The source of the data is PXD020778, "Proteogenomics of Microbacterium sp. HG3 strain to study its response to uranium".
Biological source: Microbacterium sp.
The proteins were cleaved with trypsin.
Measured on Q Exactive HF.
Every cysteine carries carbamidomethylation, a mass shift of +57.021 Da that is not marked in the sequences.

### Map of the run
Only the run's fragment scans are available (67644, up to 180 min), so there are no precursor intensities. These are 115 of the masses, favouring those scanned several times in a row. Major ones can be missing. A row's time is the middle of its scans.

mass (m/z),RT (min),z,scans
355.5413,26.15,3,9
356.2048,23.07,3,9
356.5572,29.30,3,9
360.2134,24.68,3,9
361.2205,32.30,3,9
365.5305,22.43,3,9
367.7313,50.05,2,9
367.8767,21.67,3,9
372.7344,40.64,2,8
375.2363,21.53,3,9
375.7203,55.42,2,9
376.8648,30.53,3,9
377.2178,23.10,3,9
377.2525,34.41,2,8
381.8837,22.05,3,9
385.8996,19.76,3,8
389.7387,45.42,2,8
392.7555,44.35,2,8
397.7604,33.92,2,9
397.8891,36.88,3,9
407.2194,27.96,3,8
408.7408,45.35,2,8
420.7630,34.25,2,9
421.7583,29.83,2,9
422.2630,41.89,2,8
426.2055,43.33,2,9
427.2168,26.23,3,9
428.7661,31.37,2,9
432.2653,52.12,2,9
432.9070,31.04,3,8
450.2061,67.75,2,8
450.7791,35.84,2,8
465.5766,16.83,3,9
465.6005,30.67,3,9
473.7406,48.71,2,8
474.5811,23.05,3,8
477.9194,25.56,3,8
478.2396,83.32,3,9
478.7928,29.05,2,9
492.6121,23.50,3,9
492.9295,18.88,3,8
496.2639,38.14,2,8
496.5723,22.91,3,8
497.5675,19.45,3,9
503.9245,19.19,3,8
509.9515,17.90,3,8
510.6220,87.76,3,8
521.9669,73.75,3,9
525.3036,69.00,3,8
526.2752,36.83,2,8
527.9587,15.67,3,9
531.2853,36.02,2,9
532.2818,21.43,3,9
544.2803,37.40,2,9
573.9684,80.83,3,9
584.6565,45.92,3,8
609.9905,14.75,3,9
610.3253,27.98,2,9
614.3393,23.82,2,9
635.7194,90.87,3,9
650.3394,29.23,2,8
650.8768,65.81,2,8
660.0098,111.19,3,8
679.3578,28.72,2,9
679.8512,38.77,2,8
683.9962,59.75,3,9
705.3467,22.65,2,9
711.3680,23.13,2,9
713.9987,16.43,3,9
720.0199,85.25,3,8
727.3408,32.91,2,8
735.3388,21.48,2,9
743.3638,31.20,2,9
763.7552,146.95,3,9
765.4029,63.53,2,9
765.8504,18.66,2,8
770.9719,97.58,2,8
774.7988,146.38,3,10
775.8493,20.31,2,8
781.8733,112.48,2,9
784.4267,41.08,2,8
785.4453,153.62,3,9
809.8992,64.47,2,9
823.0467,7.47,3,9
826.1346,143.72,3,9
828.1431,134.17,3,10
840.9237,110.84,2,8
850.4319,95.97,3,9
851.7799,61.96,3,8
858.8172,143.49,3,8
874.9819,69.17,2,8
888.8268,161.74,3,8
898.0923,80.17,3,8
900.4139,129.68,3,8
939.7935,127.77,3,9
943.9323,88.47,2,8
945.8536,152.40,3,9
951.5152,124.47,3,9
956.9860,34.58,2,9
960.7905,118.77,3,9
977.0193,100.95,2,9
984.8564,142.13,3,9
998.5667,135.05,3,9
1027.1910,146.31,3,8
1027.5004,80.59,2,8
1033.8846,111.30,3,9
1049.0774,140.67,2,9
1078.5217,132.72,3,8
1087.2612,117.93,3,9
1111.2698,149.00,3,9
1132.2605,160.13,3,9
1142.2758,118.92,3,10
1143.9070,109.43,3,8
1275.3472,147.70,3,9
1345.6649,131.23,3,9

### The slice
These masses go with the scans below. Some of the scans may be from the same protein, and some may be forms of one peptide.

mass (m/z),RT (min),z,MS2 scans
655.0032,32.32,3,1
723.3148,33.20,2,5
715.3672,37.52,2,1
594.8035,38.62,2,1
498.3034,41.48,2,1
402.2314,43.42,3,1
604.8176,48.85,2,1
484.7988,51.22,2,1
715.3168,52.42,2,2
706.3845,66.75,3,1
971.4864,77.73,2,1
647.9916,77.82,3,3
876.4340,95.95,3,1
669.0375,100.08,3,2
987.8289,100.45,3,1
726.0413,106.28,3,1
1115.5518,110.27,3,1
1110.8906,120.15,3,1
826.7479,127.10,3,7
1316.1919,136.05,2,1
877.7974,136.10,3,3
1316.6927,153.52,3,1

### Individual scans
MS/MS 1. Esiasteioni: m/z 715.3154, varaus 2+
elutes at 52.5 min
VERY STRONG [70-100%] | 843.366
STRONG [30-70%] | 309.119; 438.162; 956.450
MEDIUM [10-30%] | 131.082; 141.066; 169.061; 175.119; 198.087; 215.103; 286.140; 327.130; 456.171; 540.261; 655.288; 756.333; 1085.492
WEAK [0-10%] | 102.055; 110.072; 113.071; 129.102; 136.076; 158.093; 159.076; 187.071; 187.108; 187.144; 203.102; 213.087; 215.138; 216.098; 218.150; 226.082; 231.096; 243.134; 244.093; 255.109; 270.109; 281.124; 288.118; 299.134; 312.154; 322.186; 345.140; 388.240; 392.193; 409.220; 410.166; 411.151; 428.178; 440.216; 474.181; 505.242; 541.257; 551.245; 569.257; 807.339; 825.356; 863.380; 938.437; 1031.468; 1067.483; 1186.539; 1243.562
Top hit: EGGTELSTDMSFR
Assignment confidence: confident
Ions assigned: 102.06 is a1; 158.09 is y1-NH3; 159.08 is a2; 169.06 is b2-H2O; 175.12 is y1; 187.07 is b2; 203.10 is int TE-CO; 213.09 is int TE-H2O; 215.14 is int EL-CO; 216.10 is a3; 226.08 is b3-H2O; 231.10 is int TE; 243.13 is int EL; 244.09 is b3; 270.11 is int GTE-H2O; 288.12 is int GTE; 322.19 is y2; 327.13 is b4-H2O; 345.14 is b4; 392.19 is y3-NH3; 409.22 is y3; 456.17 is b5-H2O; 474.18 is b5; 540.26 is y4; 569.26 is b6-H2O; 655.29 is y5; 756.33 is y6; 825.36 is y7-H2O; 843.37 is y7; 938.44 is y8-H2O; 956.45 is y8; 1067.48 is y9-H2O; 1085.49 is y9; 1186.54 is y10; 1243.56 is y11

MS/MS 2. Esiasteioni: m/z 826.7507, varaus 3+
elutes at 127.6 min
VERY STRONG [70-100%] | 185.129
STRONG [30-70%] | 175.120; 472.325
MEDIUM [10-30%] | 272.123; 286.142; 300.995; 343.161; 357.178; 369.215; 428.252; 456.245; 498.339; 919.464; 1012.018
Top hit: ALGDVWPYVDELFRDDDLIAR
Assignment confidence: probable
Ions assigned: 175.12 is y1; 185.13 is b2; 272.12 is int GDV; 286.14 is int LGD; 357.18 is b4; 428.25 is a5; 456.25 is b5; 472.33 is y4

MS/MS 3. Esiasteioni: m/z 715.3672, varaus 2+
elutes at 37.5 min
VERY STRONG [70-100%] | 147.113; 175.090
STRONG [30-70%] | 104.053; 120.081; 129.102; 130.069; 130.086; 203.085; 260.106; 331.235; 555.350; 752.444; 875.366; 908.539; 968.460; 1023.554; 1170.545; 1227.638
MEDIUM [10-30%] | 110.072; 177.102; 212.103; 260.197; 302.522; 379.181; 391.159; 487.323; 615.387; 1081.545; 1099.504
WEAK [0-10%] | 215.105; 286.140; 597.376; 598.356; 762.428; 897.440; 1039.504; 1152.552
Top hit: MAGFDGVHQGVAIK
Assignment confidence: likely
Could also be: MAGFDGVHQGVALK, unlikely
Leucine and isoleucine cannot be told apart here.
Source protein: 23S rRNA (Guanosine(2251)-2'-O)-methyltransferase RlmB (rlmB, A0ACD4B478, Microbacterium maritypicum)
Ions assigned under the best match: 104.05 is immonium M; 110.07 is immonium H; 120.08 is immonium F; 129.10 is y1-H2O; 130.09 is y1-NH3; 147.11 is y1; 175.09 is a2; 203.09 is b2; 260.11 is b3; 260.20 is y2; 331.24 is y3; 391.16 is int AGFD; 487.32 is y5; 598.36 is y6-NH3; 615.39 is y6; 752.44 is y7; 908.54 is y9; 1023.55 is y10; 1099.50 is b11; 1170.55 is b12; 1227.64 is y12

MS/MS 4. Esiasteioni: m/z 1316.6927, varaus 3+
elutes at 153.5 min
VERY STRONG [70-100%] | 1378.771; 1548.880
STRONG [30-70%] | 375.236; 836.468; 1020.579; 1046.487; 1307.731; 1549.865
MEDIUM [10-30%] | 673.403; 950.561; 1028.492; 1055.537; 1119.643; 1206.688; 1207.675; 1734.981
Top hit: LVSETCDQIVSIPISAATESLNAGIATSVALYQVASLR
Assignment confidence: probable
Source protein: 23S rRNA (Guanosine(2251)-2'-O)-methyltransferase RlmB (rlmB, A0ACD4B478, Microbacterium maritypicum)
Ions assigned: 375.24 is y3; 673.40 is y6; 836.47 is y7; 1020.58 is y9; 1046.49 is b9; 1119.64 is y10; 1206.69 is y11; 1307.73 is y12; 1378.77 is y13; 1548.88 is y15

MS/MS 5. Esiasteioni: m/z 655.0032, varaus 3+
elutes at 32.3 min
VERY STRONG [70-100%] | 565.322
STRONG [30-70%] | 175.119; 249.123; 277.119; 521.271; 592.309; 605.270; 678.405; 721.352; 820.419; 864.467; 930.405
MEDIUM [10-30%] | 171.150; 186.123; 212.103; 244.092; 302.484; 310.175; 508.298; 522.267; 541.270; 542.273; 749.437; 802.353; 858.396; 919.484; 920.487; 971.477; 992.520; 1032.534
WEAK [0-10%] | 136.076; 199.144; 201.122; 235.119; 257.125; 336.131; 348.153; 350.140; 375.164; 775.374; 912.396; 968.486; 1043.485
Top hit: GKQQSEEALQDALGPVHR
Assignment confidence: confident
Ions assigned: 175.12 is y1; 186.12 is b2; 508.30 is y4; 541.27 is b10-H2O++; 565.32 is y5; 678.41 is y6; 749.44 is y7; 858.40 is b8; 864.47 is y8; 971.48 is b9; 992.52 is y9

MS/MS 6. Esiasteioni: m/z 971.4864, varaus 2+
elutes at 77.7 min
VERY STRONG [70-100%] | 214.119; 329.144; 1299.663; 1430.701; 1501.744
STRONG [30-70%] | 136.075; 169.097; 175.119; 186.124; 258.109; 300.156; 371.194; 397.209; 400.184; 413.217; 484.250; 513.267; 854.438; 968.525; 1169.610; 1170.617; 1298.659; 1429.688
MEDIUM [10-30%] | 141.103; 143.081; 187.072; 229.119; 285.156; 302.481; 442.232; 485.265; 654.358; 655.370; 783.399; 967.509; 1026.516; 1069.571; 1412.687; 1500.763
Top hit: AALDAAMETTLAEGLAHEK
Assignment confidence: confident
Ions assigned: 143.08 is b2; 258.11 is int DAA; 300.16 is int ALD; 371.19 is b4; 413.22 is y3; 442.23 is b5; 484.25 is y4; 513.27 is b6; 654.36 is y6; 783.40 is y7; 854.44 is y8; 967.51 is y9; 1169.61 is y11; 1170.62 is y11 M+1; 1298.66 is y12; 1299.66 is y12 M+1; 1412.69 is y13-NH3; 1429.69 is y13; 1430.70 is y13 M+1; 1500.76 is y14

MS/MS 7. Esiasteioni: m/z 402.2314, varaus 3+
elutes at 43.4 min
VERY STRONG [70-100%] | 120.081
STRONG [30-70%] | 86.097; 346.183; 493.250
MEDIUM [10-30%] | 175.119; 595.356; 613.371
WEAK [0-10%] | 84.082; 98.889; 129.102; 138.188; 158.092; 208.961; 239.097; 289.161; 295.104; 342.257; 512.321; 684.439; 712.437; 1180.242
Top hit: RILETVFGGGR
Assignment confidence: confident
Ions assigned: 86.10 is immonium L/I; 120.08 is immonium F; 158.09 is y1-NH3; 175.12 is y1; 289.16 is y3; 346.18 is y4; 493.25 is y5; 512.32 is b4; 595.36 is b5-H2O; 613.37 is b5; 684.44 is a6; 712.44 is b6

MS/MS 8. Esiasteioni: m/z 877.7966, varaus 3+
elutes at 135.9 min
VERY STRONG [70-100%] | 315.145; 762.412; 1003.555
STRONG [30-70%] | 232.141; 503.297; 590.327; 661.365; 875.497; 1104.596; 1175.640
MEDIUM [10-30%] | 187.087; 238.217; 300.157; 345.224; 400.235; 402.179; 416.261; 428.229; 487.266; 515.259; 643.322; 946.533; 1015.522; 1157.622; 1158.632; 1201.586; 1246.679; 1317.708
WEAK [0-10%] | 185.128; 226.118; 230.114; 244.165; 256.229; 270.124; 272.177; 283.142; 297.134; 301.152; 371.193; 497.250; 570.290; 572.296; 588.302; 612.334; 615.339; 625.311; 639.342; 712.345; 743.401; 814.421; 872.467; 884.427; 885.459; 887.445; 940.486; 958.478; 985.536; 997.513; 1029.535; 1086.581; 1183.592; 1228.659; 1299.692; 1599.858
Top hit: GAWLSGASTALGELAAATGALTASSALGR
Assignment confidence: confident
Ions assigned: 185.13 is int AL; 230.11 is int ATG; 232.14 is y2; 297.13 is b3-H2O; 300.16 is int LGE; 301.15 is int AATG; 315.15 is b3; 345.22 is y3; 371.19 is int ALGE; 400.24 is a4; 416.26 is y4; 428.23 is b4; 487.27 is a5; 497.25 is b5-H2O; 503.30 is y5; 515.26 is b5; 590.33 is y6; 625.31 is b7-H2O; 643.32 is b7; 661.37 is y7; 712.35 is b8-H2O; 762.41 is y8; 875.50 is y9; 884.43 is b10-H2O; 946.53 is y10; 985.54 is y11-H2O; 997.51 is b11-H2O; 1003.56 is y11; 1015.52 is b11; 1086.58 is y12-H2O; 1104.60 is y12; 1157.62 is y13-H2O; 1158.63 is y13-H2O M+1; 1175.64 is y13; 1201.59 is b13; 1228.66 is y14-H2O; 1246.68 is y14; 1299.69 is y15-H2O; 1317.71 is y15

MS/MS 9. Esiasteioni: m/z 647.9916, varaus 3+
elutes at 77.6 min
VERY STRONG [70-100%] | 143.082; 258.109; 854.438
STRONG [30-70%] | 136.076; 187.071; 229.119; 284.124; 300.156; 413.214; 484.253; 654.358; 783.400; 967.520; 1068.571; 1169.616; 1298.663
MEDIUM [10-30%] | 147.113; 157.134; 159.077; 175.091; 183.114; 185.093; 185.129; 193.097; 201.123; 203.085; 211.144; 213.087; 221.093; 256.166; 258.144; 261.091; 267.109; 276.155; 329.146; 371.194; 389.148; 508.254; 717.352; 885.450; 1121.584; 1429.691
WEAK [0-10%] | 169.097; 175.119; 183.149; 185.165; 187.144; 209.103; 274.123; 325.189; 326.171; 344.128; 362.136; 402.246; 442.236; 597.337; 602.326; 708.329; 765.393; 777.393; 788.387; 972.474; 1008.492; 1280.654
Same neutral mass as scan 6, at another charge and at about the same time. The peaks in common include scan 6's y4, y6, y7, y8, y9, y11, y12 and y13.
Top hit: AALDAAMETTLAEGLAHEK
Assignment confidence: confident
Ions assigned: 143.08 is b2; 147.11 is y1; 157.13 is int AL-CO; 159.08 is int DA-CO; 175.09 is int AM-CO; 185.13 is int AL; 187.07 is int DA; 201.12 is int LD-CO; 203.09 is int AM; 209.10 is int AH; 229.12 is int LD; 256.17 is b3; 258.11 is int DAA; 258.14 is y2-H2O; 261.09 is int ME; 267.11 is int HE; 274.12 is int AAM; 276.16 is y2; 300.16 is int ALD; 344.13 is int MET-H2O; 362.14 is int MET; 371.19 is b4; 389.15 is int DAAM; 413.21 is y3; 484.25 is y4; 597.34 is y5; 654.36 is y6; 765.39 is y7-H2O; 777.39 is y15-H2O++; 783.40 is y7; 854.44 is y8; 967.52 is y9; 1068.57 is y10; 1169.62 is y11; 1280.65 is y12-H2O; 1298.66 is y12; 1429.69 is y13

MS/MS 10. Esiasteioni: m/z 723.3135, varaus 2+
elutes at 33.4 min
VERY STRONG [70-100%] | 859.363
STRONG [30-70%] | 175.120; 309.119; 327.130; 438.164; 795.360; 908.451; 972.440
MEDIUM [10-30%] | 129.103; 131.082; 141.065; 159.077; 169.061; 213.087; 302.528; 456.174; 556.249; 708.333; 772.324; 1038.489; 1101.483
Relative to scan 1, the neutral mass is about 16.00 Da heavier. The peaks in common include scan 1's y1. Shifted by that mass: scan 1's y4 to 556.25, y6 to 772.32, y7 to 859.36, y8 to 972.44, y9 to 1101.48.
Top hit: EGGTELSTDM(ox)SFR
Assignment confidence: confident
Ions assigned: 159.08 is a2; 169.06 is b2-H2O; 175.12 is y1; 327.13 is b4-H2O; 456.17 is b5-H2O; 556.25 is y4; 772.32 is y6; 795.36 is y7-CH4SO; 859.36 is y7; 972.44 is y8; 1101.48 is y9

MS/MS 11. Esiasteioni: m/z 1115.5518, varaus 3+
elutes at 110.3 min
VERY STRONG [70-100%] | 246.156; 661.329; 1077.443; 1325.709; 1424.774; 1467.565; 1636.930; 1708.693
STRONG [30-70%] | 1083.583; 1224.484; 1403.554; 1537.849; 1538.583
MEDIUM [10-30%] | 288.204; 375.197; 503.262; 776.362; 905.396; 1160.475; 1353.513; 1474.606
Top hit: ITGIAQRLDDLEVLVGLANEM(ox)GDEDSAQEAR
Assignment confidence: confident
Ions assigned: 246.16 is y2; 375.20 is y3; 503.26 is y4; 661.33 is y6; 776.36 is y7; 905.40 is y8; 1077.44 is y10; 1083.58 is b10; 1160.48 is y11-CH4SO; 1224.48 is y11; 1325.71 is b12; 1353.51 is y12; 1424.77 is b13; 1467.57 is y13; 1474.61 is y14-CH4SO; 1537.85 is b14; 1538.58 is y14; 1636.93 is b15; 1708.69 is y16

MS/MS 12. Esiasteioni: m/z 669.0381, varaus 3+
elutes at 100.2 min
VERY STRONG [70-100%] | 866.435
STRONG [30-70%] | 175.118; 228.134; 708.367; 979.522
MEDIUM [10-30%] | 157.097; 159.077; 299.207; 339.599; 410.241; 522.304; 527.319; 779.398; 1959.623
Top hit: VGAVSIPTSTLLSAADLAYR
Assignment confidence: probable
Ions assigned: 157.10 is b2; 159.08 is int SA; 175.12 is y1; 228.13 is b3; 522.30 is y4; 527.32 is b6; 708.37 is y6; 779.40 is y7; 866.44 is y8; 979.52 is y9

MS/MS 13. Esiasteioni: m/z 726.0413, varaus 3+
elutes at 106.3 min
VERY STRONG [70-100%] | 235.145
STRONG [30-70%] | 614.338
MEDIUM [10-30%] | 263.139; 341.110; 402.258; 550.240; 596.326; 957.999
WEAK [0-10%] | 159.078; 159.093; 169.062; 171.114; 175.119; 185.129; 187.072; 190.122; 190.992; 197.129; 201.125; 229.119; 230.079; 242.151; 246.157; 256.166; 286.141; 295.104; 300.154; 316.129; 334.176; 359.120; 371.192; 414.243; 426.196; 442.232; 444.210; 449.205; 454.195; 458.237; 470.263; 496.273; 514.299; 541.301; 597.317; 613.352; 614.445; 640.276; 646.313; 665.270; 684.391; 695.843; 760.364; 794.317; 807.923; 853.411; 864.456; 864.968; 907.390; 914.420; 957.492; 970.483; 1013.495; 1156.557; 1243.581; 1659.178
Top hit: YVADLAAVLTEVAMDPDRAR
Assignment confidence: probable
Ions assigned: 171.11 is int VA; 175.12 is y1; 185.13 is int LA; 201.13 is int DL-CO; 229.12 is int DL; 235.15 is a2; 242.15 is int AAV; 246.16 is y2; 256.17 is int LAA; 263.14 is b2; 286.14 is int VAD; 300.15 is int ADL; 334.18 is b3; 371.19 is int ADLA; 402.26 is y3; 449.21 is b4; 596.33 is y5-H2O; 597.32 is y5-NH3; 614.34 is y5; 807.92 is y15++; 864.46 is y16++; 914.42 is y8-NH3; 957.49 is y18++; 958.00 is y18++ M+1; 1243.58 is y11-NH3
Another precursor seems to contribute: EGGDLWEVLDRLEDAGCSR/3 at m/z 726.34, with 187.07 is b2; 359.12 is b4; 550.24 is y5; 665.27 is y6; 794.32 is y7; 907.39 is y8

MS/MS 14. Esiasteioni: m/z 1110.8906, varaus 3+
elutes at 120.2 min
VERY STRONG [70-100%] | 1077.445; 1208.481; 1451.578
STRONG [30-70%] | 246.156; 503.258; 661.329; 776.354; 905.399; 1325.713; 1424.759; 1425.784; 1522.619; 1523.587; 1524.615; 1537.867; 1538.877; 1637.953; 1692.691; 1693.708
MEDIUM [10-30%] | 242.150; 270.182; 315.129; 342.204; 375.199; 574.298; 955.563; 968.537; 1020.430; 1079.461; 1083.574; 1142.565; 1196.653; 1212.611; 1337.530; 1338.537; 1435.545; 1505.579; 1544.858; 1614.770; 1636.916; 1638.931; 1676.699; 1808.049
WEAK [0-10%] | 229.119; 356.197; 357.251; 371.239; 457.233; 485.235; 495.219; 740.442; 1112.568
Top hit: ITGIAQRLDDLEVLVGLANEMGDEDSAQEAR via the M+2 peak
Assignment confidence: confident
Ions assigned: 229.12 is int LD; 242.15 is int GIA; 246.16 is y2; 270.18 is int LVG; 315.13 is int ANE; 342.20 is int LEV; 375.20 is y3; 503.26 is y4; 574.30 is y5; 661.33 is y6; 740.44 is b7; 776.35 is y7; 905.40 is y8; 968.54 is b9; 1020.43 is y9; 1077.45 is y10; 1083.57 is b10; 1196.65 is b11; 1208.48 is y11; 1212.61 is b23++; 1325.71 is b12; 1337.53 is y12; 1338.54 is y12 M+1; 1424.76 is b13; 1451.58 is y13; 1505.58 is y14-NH3; 1522.62 is y14; 1537.87 is b14; 1538.88 is b14 M+1; 1636.92 is b15; 1692.69 is y16; 1693.71 is y16 M+1

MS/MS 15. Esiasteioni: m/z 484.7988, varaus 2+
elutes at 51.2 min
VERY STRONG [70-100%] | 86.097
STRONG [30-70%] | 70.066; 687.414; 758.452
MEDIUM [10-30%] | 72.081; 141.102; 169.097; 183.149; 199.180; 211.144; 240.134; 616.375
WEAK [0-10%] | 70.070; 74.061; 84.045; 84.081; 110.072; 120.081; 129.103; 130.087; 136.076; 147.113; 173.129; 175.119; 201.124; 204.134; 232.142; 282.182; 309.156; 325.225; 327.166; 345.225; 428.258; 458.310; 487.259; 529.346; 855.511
Top hit: LPAASAILGR
Assignment confidence: confident
Ions assigned: 70.07 is immonium P; 86.10 is immonium L/I; 141.10 is int PA-CO; 169.10 is int PA; 175.12 is y1; 183.15 is a2; 211.14 is b2; 232.14 is y2; 240.13 is int PAA; 282.18 is b3; 327.17 is int PAAS; 345.23 is y3; 428.26 is y9++; 458.31 is y4; 529.35 is y5; 616.38 is y6; 687.41 is y7; 758.45 is y8; 855.51 is y9

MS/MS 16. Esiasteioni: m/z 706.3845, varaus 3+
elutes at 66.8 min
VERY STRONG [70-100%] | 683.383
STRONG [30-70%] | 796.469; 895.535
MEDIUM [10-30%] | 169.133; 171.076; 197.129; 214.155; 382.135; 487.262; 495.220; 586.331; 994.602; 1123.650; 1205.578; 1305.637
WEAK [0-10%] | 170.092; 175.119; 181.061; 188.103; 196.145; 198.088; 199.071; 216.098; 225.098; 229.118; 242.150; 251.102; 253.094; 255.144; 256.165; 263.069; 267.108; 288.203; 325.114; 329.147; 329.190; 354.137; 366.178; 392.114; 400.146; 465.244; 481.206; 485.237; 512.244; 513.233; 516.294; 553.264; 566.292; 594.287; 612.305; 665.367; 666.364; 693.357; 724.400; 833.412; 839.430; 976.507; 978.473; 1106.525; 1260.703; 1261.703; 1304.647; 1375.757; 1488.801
Top hit: QSGSGLVLDHEVVLPVGTGPR
Assignment confidence: confident
Ions assigned: 169.13 is int PV-CO; 175.12 is y1; 188.10 is a2; 197.13 is int PV; 198.09 is b2-H2O; 199.07 is b2-NH3; 216.10 is b2; 225.10 is int DH-CO; 229.12 is int LD; 253.09 is int DH; 255.14 is y2-NH3; 267.11 is int HE; 329.19 is y3; 366.18 is int LDH; 382.14 is int DHE; 400.15 is b5-NH3; 465.24 is int VLDH; 481.21 is int DHEV; 487.26 is y5; 495.22 is int LDHE; 512.24 is b6-H2O; 513.23 is b6-NH3; 553.26 is b11-H2O++; 586.33 is y6; 612.31 is b7-NH3; 665.37 is y7-H2O; 666.36 is y7-NH3; 683.38 is y7; 724.40 is b8-H2O; 796.47 is y8; 839.43 is b9-H2O; 895.54 is y9; 994.60 is y10; 1106.53 is b11-NH3; 1123.65 is y11; 1205.58 is b12-NH3; 1260.70 is y12; 1261.70 is y12 M+1; 1304.65 is b13-NH3; 1488.80 is y14

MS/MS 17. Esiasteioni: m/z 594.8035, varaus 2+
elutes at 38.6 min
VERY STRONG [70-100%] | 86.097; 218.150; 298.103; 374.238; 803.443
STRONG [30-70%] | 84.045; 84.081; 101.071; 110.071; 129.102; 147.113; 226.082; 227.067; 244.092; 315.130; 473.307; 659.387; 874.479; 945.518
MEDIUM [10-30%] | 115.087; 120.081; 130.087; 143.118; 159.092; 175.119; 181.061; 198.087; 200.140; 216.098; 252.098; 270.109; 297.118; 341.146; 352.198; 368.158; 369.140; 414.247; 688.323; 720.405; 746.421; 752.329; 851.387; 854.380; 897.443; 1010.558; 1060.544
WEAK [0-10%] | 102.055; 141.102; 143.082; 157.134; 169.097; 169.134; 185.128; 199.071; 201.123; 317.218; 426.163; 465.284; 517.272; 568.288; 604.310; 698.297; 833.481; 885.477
Top hit: QDAAGSWVGVAK
Assignment confidence: confident
Ions assigned: 84.05 is immonium Q-NH3; 84.08 is immonium K-NH3; 101.07 is a1; 115.09 is int AA-CO; 129.10 is y1-H2O; 130.09 is y1-NH3; 143.08 is int AA; 147.11 is y1; 159.09 is immonium W; 200.14 is y2-H2O; 201.12 is y2-NH3; 216.10 is a2; 218.15 is y2; 226.08 is b2-H2O; 227.07 is b2-NH3; 244.09 is b2; 297.12 is b3-H2O; 298.10 is b3-NH3; 315.13 is b3; 317.22 is y3; 368.16 is b4-H2O; 369.14 is b4-NH3; 374.24 is y4; 426.16 is b5-NH3; 473.31 is y5; 659.39 is y6; 698.30 is b7-H2O; 746.42 is y7; 803.44 is y8; 854.38 is b9-H2O; 874.48 is y9; 945.52 is y10; 1060.54 is y11
Another precursor seems to contribute: ITHLPTGLVVSM(ox)QNEK/3 at m/z 594.98, with 352.20 is b3; 465.28 is b4; 720.41 is b7; 752.33 is y6; 851.39 is y7

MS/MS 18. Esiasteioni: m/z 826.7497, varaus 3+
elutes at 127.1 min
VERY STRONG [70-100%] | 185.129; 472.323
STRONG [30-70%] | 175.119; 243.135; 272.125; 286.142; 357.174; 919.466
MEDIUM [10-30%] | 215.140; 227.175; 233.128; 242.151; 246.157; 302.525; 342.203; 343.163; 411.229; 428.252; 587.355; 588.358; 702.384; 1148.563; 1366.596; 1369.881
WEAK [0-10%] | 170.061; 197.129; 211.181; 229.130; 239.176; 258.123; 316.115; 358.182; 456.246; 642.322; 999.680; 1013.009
The same precursor as scan 2. Recurring here: that scan's b2, b4, b5, y1 and y4.
Top hit: ALGDVWPYVDELFRDDDLIAR
Assignment confidence: confident
Ions assigned: 175.12 is y1; 185.13 is b2; 215.14 is int EL-CO; 227.18 is int LI; 229.13 is y2-NH3; 242.15 is b3; 243.14 is int EL; 246.16 is y2; 272.13 is int GDV; 286.14 is int LGD; 342.20 is int DLI; 357.17 is b4; 428.25 is a5; 456.25 is b5; 472.32 is y4; 587.36 is y5; 642.32 is b6; 702.38 is y6

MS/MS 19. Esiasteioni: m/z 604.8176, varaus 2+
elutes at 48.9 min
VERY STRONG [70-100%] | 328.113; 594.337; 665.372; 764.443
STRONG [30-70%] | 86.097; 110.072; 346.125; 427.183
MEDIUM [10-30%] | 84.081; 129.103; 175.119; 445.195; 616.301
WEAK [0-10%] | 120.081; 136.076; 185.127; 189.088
Top hit: (ac)-SDTVVAPPGAPR
Assignment confidence: probable
Ions assigned: 175.12 is y1; 328.11 is b3-H2O; 346.13 is b3; 427.18 is b4-H2O; 445.20 is b4; 594.34 is y6; 665.37 is y7; 764.44 is y8

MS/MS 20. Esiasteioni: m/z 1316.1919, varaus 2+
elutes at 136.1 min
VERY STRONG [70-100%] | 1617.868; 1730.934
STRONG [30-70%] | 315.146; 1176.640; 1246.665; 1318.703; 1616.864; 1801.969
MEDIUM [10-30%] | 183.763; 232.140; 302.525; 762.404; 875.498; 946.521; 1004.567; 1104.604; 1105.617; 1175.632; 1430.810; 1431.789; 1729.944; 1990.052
The same neutral mass as scan 8, in a different charge state and at about the same time. The peaks in common include scan 8's b3, y2, y8, y9, y10, y12, y13 and y14.
Top hit: GAWLSGASTALGELAAATGALTASSALGR
Assignment confidence: probable
Ions assigned: 232.14 is y2; 315.15 is b3; 762.40 is y8; 875.50 is y9; 946.52 is y10; 1104.60 is y12; 1105.62 is y12 M+1; 1175.63 is y13; 1246.67 is y14; 1430.81 is y16; 1616.86 is y18; 1617.87 is y18 M+1; 1729.94 is y19

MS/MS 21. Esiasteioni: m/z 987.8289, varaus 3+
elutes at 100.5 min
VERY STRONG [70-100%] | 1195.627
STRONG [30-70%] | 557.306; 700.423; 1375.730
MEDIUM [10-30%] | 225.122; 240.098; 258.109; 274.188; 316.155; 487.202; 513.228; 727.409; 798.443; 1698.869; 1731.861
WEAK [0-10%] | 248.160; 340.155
Top hit: SVEQTATYLAAQGFDALPYHAGLPGEVR
Assignment confidence: probable
Ions assigned: 240.10 is int EQ-H2O; 258.11 is int EQ; 274.19 is y2; 316.16 is b3; 557.31 is y5; 727.41 is y7; 798.44 is y8; 1195.63 is y11; 1698.87 is y16

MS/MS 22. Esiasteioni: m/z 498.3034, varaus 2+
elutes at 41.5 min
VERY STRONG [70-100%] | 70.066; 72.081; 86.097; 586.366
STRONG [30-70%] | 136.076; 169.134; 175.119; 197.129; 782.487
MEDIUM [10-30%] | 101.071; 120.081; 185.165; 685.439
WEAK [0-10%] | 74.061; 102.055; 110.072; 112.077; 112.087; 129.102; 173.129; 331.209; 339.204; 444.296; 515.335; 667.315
Top hit: GGVPVAAIGVR
Assignment confidence: confident
Source protein: Cadmium-translocating P-type ATPase (cadA, A0AAD3ZXB2, Microbacterium maritypicum)
Ions assigned: 70.07 is immonium P; 72.08 is immonium V; 86.10 is immonium L/I; 112.09 is immonium R-NH3; 169.13 is int VP-CO; 175.12 is y1; 197.13 is int VP; 331.21 is y3; 339.20 is int PVAA; 444.30 is y4; 515.34 is y5; 586.37 is y6; 685.44 is y7; 782.49 is y8

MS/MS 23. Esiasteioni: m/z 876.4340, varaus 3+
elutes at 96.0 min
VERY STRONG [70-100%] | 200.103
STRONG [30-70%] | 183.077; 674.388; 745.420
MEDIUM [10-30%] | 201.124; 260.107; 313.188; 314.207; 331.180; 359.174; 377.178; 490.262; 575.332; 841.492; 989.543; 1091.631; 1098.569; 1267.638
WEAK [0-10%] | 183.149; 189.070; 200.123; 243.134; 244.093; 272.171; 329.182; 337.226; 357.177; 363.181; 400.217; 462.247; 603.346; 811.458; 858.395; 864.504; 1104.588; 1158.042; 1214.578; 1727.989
Top hit: AQLSAATTERESDYDMLAALLSDR
Assignment confidence: probable
Ions assigned: 183.08 is b2-NH3; 200.10 is b2; 313.19 is b3; 329.18 is y6-NH3++; 377.18 is y3; 400.22 is b4; 490.26 is y4; 603.35 is y5; 674.39 is y6; 745.42 is y7; 989.54 is y9; 1104.59 is y10; 1158.04 is y21++; 1214.58 is y22++; 1267.64 is y11
Another precursor seems to contribute: TVLLSSHLMSEMAQTADHVIVMGR/3 at m/z 876.11, with 201.12 is b2; 314.21 is b3; 363.18 is y3; 462.25 is y4; 575.33 is y5; 811.46 is y7; 1098.57 is y10

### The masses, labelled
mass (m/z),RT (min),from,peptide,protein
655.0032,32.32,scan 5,GKQQSEEALQDALGPVHR,-
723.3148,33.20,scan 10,EGGTELSTDM(ox)SFR,-
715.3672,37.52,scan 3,MAGFDGVHQGVAIK (I or L uncertain),rlmB
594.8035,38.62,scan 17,QDAAGSWVGVAK,-
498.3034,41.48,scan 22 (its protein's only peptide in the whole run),GGVPVAAIGVR,cadA (rests on one peptide)
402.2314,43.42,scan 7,RILETVFGGGR,-
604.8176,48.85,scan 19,(ac)-SDTVVAPPGAPR,-
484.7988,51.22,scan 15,LPAASAILGR,-
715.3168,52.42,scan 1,EGGTELSTDMSFR,-
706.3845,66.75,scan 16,QSGSGLVLDHEVVLPVGTGPR,-
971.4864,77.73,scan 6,AALDAAMETTLAEGLAHEK,-
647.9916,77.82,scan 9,AALDAAMETTLAEGLAHEK,-
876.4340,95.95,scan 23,AQLSAATTERESDYDMLAALLSDR,-
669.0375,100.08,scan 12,VGAVSIPTSTLLSAADLAYR,-
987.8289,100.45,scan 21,SVEQTATYLAAQGFDALPYHAGLPGEVR,-
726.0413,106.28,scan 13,YVADLAAVLTEVAMDPDRAR,-
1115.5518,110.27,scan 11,ITGIAQRLDDLEVLVGLANEM(ox)GDEDSAQEAR,-
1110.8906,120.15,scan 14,ITGIAQRLDDLEVLVGLANEMGDEDSAQEAR via the M+2 peak,-
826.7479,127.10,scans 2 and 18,ALGDVWPYVDELFRDDDLIAR,-
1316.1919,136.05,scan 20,GAWLSGASTALGELAAATGALTASSALGR,-
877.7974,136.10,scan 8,GAWLSGASTALGELAAATGALTASSALGR,-
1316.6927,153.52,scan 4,LVSETCDQIVSIPISAATESLNAGIATSVALYQVASLR,rlmB

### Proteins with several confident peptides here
- Scans 3 and 4: 2 peptides of 23S rRNA (Guanosine(2251)-2'-O)-methyltransferase RlmB (rlmB, A0ACD4B478, Microbacterium maritypicum). These scans cover residues 148-161 and 295-332 of its 337 residues.